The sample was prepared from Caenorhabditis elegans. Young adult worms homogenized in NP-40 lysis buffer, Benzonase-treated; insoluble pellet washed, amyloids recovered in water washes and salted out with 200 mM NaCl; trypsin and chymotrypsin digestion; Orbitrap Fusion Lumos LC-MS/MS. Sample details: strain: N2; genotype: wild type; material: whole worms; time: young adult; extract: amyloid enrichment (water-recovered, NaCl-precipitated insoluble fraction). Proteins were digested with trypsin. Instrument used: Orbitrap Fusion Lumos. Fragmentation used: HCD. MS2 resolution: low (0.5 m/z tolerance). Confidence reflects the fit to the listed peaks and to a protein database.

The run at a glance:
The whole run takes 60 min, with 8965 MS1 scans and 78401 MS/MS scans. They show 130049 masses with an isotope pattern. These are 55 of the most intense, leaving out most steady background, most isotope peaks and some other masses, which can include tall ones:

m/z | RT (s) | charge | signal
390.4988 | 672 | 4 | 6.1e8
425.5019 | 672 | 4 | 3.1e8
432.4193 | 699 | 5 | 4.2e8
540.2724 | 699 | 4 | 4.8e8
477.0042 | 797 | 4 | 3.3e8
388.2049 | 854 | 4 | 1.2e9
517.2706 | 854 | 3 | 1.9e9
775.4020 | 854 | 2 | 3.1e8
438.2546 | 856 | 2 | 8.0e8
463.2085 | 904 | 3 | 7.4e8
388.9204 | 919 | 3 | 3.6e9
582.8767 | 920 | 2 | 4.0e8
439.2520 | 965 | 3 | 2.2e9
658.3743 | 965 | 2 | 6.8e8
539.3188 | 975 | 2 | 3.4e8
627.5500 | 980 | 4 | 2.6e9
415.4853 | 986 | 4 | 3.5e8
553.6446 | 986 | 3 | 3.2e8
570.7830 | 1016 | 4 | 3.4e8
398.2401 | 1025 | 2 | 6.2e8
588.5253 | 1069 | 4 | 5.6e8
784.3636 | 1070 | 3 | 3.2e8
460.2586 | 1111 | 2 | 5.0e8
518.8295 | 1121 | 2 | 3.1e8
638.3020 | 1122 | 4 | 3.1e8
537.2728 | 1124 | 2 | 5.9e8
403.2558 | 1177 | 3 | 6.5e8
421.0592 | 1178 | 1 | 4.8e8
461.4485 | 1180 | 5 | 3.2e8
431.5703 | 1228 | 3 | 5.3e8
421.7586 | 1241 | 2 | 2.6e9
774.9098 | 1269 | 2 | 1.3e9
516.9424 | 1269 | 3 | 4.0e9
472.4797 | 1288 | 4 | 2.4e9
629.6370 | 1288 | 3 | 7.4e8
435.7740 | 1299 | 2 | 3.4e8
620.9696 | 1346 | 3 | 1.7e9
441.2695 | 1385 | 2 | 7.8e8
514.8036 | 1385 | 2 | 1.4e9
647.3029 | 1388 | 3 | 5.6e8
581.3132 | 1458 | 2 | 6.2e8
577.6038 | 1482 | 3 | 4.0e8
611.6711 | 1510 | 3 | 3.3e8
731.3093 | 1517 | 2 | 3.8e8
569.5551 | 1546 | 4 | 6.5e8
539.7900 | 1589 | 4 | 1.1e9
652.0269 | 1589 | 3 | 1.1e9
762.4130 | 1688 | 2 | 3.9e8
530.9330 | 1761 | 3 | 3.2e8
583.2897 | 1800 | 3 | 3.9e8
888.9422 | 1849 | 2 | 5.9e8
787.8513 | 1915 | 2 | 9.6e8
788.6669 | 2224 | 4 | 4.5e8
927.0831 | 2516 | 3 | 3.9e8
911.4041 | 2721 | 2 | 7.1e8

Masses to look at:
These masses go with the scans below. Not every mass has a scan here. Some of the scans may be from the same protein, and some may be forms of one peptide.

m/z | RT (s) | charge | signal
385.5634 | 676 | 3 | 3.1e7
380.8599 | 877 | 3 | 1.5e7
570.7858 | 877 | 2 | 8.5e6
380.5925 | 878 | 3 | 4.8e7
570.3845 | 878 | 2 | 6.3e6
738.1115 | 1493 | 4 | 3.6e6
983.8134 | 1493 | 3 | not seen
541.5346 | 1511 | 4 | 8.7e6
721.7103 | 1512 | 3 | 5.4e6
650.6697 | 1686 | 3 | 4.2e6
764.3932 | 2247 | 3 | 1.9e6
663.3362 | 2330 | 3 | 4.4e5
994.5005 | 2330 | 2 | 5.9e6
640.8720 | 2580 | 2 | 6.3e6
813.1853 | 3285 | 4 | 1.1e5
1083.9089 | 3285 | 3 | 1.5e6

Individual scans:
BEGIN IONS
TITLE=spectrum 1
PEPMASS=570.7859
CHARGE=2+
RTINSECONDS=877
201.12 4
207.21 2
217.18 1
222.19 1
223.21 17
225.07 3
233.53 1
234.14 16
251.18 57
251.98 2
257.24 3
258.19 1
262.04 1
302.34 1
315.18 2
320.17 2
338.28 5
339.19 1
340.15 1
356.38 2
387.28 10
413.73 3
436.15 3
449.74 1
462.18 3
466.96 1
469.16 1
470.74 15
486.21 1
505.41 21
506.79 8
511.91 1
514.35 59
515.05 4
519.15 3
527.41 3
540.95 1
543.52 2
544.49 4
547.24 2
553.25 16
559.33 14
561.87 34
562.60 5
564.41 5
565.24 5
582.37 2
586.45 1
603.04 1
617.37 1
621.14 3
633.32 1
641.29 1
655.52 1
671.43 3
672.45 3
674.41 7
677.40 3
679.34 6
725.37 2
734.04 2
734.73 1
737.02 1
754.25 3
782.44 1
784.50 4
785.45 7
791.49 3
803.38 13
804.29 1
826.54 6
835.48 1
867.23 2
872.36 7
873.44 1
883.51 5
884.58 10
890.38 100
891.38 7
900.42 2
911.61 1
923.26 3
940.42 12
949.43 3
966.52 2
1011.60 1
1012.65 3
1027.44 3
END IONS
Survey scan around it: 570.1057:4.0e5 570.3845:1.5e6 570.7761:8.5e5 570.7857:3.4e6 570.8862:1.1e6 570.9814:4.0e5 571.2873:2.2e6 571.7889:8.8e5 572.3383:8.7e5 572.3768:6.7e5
Top hit: EAGGFIVEYR (98%)
Interpreted peaks: 561.87: p-H2O 2+, 470.74: y8 2+, 803.38: b8, 940.42: y8, 785.45: b8-H2O, 674.41: b7, 679.34: y5, 826.54: y6, 338.28: y2, 883.51: y7, 201.12: b2, 462.18: b5, 315.18: b4, 320.17: y2-H2O, 804.29: b8 M+1

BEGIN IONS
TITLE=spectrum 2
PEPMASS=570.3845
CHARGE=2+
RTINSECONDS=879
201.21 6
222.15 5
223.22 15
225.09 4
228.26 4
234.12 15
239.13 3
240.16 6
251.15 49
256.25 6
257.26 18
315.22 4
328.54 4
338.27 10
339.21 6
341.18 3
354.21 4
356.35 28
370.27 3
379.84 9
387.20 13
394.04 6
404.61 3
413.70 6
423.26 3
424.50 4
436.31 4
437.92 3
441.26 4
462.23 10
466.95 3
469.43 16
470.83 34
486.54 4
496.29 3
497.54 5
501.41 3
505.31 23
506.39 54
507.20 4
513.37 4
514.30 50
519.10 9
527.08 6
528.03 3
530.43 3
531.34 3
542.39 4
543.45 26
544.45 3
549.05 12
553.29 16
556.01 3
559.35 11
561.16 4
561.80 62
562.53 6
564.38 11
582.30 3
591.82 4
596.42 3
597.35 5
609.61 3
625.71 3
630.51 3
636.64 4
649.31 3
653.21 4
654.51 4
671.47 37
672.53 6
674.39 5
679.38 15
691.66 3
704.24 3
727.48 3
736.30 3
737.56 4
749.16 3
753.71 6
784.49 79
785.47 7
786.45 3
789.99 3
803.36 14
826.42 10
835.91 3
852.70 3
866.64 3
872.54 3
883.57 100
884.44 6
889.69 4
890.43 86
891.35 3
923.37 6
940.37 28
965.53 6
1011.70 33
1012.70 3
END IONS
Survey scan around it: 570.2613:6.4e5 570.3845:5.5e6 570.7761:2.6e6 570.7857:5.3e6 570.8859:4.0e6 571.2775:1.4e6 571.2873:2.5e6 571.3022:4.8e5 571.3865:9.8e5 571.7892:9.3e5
Top hit: KKVLQGVVIR (99%)
Interpreted peaks: 883.57: y8, 784.49: y7, 561.80: p-H2O 2+, 506.39: y9 2+, 671.47: y6, 1011.70: y9, 356.35: b3, 543.45: y5, 257.26: b2, 469.43: b4, 387.20: y3, 338.27: b3-H2O, 785.47: y7 M+1, 240.16: b2-NH3, 884.44: y8 M+1, 672.53: y6 M+1, 654.51: b6, 544.45: y5 M+1, 866.64: y8-NH3, 370.27: y3-NH3, 1012.70: y9 M+1, 852.70: b8

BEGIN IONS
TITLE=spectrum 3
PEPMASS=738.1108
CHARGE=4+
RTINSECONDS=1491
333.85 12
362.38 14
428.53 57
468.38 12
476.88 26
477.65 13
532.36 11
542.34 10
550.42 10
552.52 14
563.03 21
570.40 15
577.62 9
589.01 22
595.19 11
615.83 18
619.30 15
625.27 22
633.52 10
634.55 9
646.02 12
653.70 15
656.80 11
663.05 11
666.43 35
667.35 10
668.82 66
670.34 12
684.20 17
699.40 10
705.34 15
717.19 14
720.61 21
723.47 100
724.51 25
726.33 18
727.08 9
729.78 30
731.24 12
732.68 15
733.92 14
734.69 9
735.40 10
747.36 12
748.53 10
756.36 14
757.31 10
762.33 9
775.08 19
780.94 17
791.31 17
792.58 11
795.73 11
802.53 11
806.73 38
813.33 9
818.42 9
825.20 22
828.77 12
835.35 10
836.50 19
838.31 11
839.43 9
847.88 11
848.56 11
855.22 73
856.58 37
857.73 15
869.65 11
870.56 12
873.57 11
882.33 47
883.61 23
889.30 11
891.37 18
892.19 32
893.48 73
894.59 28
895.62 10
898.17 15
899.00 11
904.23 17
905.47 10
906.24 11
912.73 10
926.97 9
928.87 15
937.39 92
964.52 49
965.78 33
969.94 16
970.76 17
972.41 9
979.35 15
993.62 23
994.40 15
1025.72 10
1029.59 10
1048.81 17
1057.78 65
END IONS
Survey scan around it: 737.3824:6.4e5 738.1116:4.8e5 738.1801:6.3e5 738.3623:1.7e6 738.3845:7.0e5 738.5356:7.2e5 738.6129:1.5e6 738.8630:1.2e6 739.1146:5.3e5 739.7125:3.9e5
Top hit: HREFVGEPMGDKEVTC[Carbamidomethyl]IAGIGPTYGTK (99%)
Interpreted peaks: 723.47: y7, 937.39: b16 2+, 855.22: b7, 893.48: y9, 1057.78: b19 2+, 428.53: b7 2+, 964.52: y10, 806.73: b14 2+, 666.43: y6, 894.59: y9 M+1, 724.51: y7 M+1, 993.62: b17 2+, 836.50: y8, 726.33: b6, 570.40: b4, 468.38: y4, 667.35: y6 M+1

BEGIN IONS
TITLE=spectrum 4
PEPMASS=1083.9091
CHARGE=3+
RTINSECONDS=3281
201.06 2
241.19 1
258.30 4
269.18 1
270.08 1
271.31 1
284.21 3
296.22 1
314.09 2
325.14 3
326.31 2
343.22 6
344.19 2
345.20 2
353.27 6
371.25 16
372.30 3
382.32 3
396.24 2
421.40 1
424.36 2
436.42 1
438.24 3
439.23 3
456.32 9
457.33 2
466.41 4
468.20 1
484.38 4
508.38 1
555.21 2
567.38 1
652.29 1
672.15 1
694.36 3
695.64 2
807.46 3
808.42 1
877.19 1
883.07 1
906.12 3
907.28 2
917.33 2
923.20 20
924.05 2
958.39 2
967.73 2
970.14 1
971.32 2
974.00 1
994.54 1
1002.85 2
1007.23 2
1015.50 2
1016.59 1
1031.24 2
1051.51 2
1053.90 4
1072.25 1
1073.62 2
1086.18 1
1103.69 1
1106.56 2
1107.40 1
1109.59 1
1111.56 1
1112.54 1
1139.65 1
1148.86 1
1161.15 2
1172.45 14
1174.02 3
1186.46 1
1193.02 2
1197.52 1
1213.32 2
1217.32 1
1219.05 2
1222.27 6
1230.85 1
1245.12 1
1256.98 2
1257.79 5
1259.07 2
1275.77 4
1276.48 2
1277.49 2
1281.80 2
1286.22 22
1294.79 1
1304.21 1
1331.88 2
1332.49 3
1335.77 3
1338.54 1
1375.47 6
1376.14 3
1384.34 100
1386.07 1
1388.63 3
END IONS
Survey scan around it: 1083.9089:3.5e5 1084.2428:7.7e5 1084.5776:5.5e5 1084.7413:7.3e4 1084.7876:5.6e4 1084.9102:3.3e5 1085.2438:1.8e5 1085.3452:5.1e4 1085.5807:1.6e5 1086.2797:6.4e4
Top hit: ISLGLPVGAVMNC[Carbamidomethyl]ADNTGAKNLFVISVYGIR (90%)
Interpreted peaks: 923.20: y26 3+, 371.25: b4, 1172.45: y21 2+ or b23 2+, 456.32: a5, 353.27: b4-H2O, 343.22: a4, 484.38: b5, 466.41: b5-H2O, 372.30: b4 M+1, 807.46: y7, 694.36: y6, 1106.56: y20 2+, 345.20: y3

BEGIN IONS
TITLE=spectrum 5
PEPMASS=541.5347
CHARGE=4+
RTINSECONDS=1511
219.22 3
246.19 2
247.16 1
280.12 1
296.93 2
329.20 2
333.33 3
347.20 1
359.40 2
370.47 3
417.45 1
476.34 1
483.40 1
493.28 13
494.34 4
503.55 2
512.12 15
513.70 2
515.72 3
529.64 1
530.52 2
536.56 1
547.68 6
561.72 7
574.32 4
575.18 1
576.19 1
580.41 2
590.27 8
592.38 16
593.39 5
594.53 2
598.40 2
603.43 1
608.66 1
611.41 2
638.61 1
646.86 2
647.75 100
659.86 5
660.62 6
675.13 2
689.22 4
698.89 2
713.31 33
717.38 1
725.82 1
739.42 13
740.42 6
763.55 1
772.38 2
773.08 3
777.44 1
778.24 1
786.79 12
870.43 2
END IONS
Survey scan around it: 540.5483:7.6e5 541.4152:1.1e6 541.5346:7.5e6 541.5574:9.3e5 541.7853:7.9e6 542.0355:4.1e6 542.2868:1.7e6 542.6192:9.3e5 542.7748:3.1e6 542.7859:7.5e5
Top hit: GRLNRLPSAGVGDMFVC[Carbamidomethyl]SVK (99%)
Interpreted peaks: 647.75: b13 2+, 713.31: b14 2+, 592.38: y5, 512.12: b10 2+, 739.42: y6, 493.28: y4, 786.79: b15 2+, 590.27: b12 2+, 740.42: y6 M+1, 593.39: y5 M+1, 494.34: y4 M+1, 574.32: y5-H2O, 333.33: y3, 370.47: y6 2+, 580.41: b5-NH3, 575.18: y5-H2O M+1

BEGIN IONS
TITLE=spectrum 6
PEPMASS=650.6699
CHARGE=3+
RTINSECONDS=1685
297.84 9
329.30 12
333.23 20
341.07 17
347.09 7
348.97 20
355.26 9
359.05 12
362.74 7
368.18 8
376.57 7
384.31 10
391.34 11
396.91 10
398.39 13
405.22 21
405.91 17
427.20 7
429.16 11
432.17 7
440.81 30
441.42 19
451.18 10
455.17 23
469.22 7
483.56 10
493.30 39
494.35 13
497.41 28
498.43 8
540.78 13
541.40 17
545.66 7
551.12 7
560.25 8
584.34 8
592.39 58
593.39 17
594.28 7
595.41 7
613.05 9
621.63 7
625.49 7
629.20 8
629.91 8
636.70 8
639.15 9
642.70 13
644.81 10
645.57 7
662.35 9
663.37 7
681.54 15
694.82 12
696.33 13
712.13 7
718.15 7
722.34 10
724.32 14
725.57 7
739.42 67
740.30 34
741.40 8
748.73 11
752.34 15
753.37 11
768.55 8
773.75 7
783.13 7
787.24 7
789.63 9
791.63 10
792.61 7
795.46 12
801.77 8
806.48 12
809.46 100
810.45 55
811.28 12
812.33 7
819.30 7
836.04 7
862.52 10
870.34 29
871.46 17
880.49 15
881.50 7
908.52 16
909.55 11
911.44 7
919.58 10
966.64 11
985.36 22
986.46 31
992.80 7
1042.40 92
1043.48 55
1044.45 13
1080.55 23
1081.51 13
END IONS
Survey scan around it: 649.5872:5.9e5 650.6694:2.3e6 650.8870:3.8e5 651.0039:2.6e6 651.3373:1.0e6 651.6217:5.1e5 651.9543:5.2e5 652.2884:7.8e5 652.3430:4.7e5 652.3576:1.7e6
Relative to scan 5, the neutral mass is about 213.12 Da lighter. The peaks in common include scan 5's y3, y4, y5 and y6. Moved by the same mass, divided by the ion's charge: that scan's b10 2+ to 405.22 (b8 2+ here), b12 2+ to 483.56 (b10 2+ here), b13 2+ to 540.78 (b11 2+ here).
Top hit: LNRLPSAGVGDMFVC[Carbamidomethyl]SVK (99%)
Interpreted peaks: 809.46: b8 or b15 2+, 1042.40: y9, 739.42: y6, 592.39: y5, 1043.48: y9 M+1, 493.30: y4, 740.30: y6 M+1, 870.34: y7, 497.41: b4, 1080.55: b11, 985.36: y8, 405.22: b8 2+, 333.23: y3, 871.46: y7 M+1, 593.39: y5 M+1, 908.52: b9, 681.54: b6, 752.34: b7, 494.35: y4 M+1, 1081.51: b11 M+1, 540.78: b11 2+, 909.55: b9 M+1, 644.81: p-H2O 3+, 384.31: b3, 722.34: y6-NH3, 483.56: b10 2+, 297.84: b5 2+, 498.43: b4 M+1

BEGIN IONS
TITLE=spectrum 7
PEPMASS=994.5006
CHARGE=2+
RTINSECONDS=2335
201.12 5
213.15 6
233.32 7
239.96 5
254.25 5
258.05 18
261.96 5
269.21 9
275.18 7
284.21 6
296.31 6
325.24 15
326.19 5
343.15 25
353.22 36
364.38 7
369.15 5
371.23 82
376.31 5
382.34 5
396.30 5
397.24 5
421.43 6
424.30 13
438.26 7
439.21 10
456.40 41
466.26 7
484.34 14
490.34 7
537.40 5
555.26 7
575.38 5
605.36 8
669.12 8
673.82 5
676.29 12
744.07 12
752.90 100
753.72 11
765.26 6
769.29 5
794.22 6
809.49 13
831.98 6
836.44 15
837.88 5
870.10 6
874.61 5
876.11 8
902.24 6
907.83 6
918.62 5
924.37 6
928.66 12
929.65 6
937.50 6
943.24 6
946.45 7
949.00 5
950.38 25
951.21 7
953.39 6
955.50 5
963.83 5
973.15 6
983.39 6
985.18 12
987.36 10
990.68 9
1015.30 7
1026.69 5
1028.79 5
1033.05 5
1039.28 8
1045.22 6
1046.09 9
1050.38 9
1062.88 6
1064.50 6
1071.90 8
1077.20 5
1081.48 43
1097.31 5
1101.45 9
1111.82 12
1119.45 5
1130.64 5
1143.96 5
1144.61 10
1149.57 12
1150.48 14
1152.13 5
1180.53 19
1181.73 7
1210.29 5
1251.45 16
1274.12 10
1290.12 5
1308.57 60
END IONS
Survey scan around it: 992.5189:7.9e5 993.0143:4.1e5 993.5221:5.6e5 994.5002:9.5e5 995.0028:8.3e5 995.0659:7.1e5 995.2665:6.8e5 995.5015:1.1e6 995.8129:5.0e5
Top hit: ISLGLPVGAVMNC[Carbamidomethyl]ADNTGAK (99%)
Interpreted peaks: 752.90: y15 2+, 371.23: b4, 1308.57: y13, 1081.48: y10, 456.40: a5, 353.22: b4-H2O, 343.15: a4, 950.38: y9, 1180.53: y11, 258.05: y3-NH3, 1251.45: y12, 836.44: y8, 484.34: b5, 809.49: y16 2+, 744.07: y15-H2O 2+, 676.29: y7, 605.36: y6, 466.26: b5-H2O, 275.18: y3, 951.21: y9 M+1, 490.34: y5, 1181.73: y11 M+1, 1064.50: y10-NH3, 376.31: y4, 837.88: y17 2+

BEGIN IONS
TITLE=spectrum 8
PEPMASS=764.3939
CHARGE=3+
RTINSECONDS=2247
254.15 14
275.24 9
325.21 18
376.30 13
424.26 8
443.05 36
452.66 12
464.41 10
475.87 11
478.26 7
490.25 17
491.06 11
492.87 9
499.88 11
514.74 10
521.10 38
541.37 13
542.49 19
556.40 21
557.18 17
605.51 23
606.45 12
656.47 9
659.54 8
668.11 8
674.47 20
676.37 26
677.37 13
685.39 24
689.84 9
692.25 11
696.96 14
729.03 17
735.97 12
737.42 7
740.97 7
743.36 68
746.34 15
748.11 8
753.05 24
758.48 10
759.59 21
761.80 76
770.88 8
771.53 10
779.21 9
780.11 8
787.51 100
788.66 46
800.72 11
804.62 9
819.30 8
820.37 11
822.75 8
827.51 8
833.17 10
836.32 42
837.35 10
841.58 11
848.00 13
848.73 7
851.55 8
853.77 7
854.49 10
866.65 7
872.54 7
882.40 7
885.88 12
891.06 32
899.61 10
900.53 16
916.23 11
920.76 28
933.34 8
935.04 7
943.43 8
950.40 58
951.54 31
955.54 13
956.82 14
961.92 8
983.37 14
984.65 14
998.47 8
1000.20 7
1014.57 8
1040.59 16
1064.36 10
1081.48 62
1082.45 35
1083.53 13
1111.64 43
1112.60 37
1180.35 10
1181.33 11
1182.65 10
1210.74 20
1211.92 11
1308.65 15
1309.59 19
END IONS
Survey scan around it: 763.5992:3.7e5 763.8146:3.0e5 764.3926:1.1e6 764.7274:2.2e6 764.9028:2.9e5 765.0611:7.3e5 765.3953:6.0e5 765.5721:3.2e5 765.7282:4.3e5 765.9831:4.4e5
Against scan 7, this peptide measures about 303.17 Da heavier. The peaks in common include scan 7's y4, y5, y7, y8, y9, y10, y13 and y15 2+. Shifted by that mass: that scan's b4 to 674.47 (b6 here), b5 to 787.51 (b7 here).
Top hit: FRISLGLPVGAVMNC[Carbamidomethyl]ADNTGAK (99%)
Interpreted peaks: 787.51: b7, 1081.48: y10, 950.40: y9, 788.66: b7 M+1, 1111.64: b11, 836.32: y8, 521.10: b10 2+, 1112.60: b11 M+1, 443.05: b8 2+, 1082.45: y10 M+1, 951.54: y9 M+1, 676.37: y7, 753.05: y15 2+, 556.40: b11 2+, 1210.74: b12, 674.47: b6, 490.25: y5, 1040.59: b10, 1308.65: y13, 677.37: y7 M+1, 541.37: y10 2+, 376.30: y4, 475.87: y9 2+, 1211.92: b12 M+1, 758.48: p-H2O 3+, 837.35: y8 M+1, 275.24: y3, 933.34: y9-NH3, 1000.20: b19-H2O 2+, 866.65: b8-H2O

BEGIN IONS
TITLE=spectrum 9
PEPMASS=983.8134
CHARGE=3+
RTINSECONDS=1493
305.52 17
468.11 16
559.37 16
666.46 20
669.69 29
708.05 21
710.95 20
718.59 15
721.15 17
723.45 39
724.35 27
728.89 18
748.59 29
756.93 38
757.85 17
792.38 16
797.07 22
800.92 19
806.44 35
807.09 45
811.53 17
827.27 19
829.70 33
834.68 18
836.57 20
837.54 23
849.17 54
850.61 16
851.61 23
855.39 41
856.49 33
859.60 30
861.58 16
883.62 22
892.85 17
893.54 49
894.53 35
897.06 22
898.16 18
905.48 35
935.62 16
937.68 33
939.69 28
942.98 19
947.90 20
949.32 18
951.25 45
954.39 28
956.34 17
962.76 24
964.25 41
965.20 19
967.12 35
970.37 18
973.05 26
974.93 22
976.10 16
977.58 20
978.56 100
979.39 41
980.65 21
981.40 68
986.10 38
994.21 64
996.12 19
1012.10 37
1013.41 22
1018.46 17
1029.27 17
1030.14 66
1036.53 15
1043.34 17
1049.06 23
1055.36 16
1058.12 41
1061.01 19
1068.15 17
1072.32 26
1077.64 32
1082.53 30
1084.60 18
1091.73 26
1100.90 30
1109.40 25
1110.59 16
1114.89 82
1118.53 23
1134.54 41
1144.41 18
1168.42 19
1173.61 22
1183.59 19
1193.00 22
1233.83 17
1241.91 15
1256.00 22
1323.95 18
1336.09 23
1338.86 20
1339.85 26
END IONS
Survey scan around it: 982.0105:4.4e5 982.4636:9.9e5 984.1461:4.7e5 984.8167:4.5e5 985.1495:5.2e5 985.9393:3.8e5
The same neutral mass as scan 3, at another charge and at about the same time. The peaks in common include scan 3's b7, b14 2+, y6, y7, y8, y9 and y10.
Top hit: HREFVGEPMGDKEVTC[Carbamidomethyl]IAGIGPTYGTK (99%)
Interpreted peaks: 893.54: y9, 855.39: b7, 964.25: y10, 723.45: y7, 756.93: b13 2+, 905.48: y17 2+, 894.53: y9 M+1, 806.44: b14 2+, 1077.64: y11, 836.57: y8, 666.46: y6, 1338.86: y13, 965.20: y10 M+1, 1029.27: b18 2+, 1241.91: b23 2+

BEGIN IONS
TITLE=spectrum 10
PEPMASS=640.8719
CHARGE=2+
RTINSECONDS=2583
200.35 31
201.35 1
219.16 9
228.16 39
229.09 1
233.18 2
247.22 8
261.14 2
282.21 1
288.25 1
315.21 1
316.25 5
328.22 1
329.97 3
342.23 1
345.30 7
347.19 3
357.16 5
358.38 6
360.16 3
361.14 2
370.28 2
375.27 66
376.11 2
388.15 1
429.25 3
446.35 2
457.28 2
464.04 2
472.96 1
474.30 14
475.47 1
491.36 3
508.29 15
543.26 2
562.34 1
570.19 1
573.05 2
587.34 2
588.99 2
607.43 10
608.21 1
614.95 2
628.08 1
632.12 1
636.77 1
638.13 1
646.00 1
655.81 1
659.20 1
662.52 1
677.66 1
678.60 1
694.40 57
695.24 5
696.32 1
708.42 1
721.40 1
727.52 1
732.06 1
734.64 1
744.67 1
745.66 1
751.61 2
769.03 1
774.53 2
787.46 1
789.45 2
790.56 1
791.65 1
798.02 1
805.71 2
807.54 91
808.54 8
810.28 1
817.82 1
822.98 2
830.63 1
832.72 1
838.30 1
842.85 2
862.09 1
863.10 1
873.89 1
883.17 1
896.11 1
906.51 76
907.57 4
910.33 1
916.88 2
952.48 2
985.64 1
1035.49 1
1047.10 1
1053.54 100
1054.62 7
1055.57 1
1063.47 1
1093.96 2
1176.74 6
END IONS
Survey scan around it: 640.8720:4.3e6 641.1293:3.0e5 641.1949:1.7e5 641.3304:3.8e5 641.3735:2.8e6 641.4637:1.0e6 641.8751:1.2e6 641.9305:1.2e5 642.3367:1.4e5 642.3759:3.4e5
Against scan 4, this peptide measures about 1968.98 Da lighter. The peaks in common include scan 4's y3, y6 and y7.
Top hit: NLFVISVYGIR (99%)
Interpreted peaks: 1053.54: y9, 807.54: y7, 906.51: y8, 375.27: b3, 694.40: y6, 228.16: b2, 200.35: a2, 508.29: y4, 474.30: b4, 607.43: y5, 808.54: y7 M+1, 1054.62: y9 M+1, 345.30: y3, 695.24: y6 M+1, 357.16: b3-H2O, 907.57: y8 M+1, 491.36: y4-NH3, 347.19: a3, 457.28: b4-NH3, 376.11: b3 M+1, 789.45: y7-H2O, 790.56: y7-H2O M+1, 475.47: b4 M+1

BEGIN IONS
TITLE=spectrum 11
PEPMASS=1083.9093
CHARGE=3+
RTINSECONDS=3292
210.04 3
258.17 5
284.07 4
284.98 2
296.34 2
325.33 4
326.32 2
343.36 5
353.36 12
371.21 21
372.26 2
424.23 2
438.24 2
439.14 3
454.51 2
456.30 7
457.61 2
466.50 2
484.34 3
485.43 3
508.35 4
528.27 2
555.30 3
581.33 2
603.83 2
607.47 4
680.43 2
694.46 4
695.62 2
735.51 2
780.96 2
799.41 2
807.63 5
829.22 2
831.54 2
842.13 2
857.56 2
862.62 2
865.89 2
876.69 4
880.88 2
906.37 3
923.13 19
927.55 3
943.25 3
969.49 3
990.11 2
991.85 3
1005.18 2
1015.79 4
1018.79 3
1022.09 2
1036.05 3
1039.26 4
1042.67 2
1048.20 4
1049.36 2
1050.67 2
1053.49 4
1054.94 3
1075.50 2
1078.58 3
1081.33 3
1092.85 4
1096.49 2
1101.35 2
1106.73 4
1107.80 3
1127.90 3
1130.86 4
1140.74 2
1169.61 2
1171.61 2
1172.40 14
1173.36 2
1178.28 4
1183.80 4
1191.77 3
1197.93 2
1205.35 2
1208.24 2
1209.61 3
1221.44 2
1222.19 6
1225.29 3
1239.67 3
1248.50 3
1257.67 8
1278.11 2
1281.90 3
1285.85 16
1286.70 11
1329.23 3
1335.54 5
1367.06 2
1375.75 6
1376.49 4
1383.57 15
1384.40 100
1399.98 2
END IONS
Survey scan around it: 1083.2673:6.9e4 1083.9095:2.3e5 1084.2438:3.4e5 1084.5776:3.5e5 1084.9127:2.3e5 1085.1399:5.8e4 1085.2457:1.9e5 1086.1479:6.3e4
The same precursor as scan 4 and at about the same time. The peaks in common include scan 4's b4, b5, y6, y7, y20 2+ and y26 3+.
Top hit: ISLGLPVGAVMNC[Carbamidomethyl]ADNTGAKNLFVISVYGIR (99%)
Interpreted peaks: 371.21: b4, 923.13: y26 3+, 1285.85: y24 2+, 1383.57: b14 or y26 2+, 1172.40: y21 2+, 353.36: b4-H2O, 807.63: y7, 876.69: y16 2+, 694.46: y6, 607.47: y5, 1106.73: y20 2+, 1053.49: y9, 508.35: y4, 484.34: b5, 372.26: b4 M+1, 695.62: y6 M+1

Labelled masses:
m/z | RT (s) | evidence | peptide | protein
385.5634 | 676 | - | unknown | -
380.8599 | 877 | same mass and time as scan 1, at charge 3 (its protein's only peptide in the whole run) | EAGGFIVEYR | let-805 (rests on one peptide)
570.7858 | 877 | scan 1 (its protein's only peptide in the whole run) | EAGGFIVEYR | let-805 (rests on one peptide)
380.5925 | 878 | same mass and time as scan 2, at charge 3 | KKVLQGVVIR | rpl-23
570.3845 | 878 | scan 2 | KKVLQGVVIR | rpl-23
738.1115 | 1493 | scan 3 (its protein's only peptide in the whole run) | HREFVGEPMGDKEVTC[Carbamidomethyl]IAGIGPTYGTK | baf-1 (rests on one peptide)
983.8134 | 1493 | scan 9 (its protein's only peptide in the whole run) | HREFVGEPMGDKEVTC[Carbamidomethyl]IAGIGPTYGTK | baf-1 (rests on one peptide)
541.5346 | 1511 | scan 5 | GRLNRLPSAGVGDMFVC[Carbamidomethyl]SVK | rpl-23
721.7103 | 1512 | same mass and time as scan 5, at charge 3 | GRLNRLPSAGVGDMFVC[Carbamidomethyl]SVK | rpl-23
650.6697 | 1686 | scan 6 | LNRLPSAGVGDMFVC[Carbamidomethyl]SVK | rpl-23
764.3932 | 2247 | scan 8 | FRISLGLPVGAVMNC[Carbamidomethyl]ADNTGAK | rpl-23
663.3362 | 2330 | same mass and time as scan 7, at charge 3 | ISLGLPVGAVMNC[Carbamidomethyl]ADNTGAK | rpl-23
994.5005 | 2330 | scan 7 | ISLGLPVGAVMNC[Carbamidomethyl]ADNTGAK | rpl-23
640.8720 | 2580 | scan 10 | NLFVISVYGIR | rpl-23
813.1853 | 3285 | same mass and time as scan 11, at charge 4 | ISLGLPVGAVMNC[Carbamidomethyl]ADNTGAKNLFVISVYGIR | rpl-23
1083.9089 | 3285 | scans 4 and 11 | ISLGLPVGAVMNC[Carbamidomethyl]ADNTGAKNLFVISVYGIR | rpl-23

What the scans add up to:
- Scans 2, 4, 5, 6, 7, 8, 10 and 11: 7 peptides of Large ribosomal subunit protein uL14 (rpl-23, P48158). These scans cover residues 14-66 and 74-83 of its 140 residues.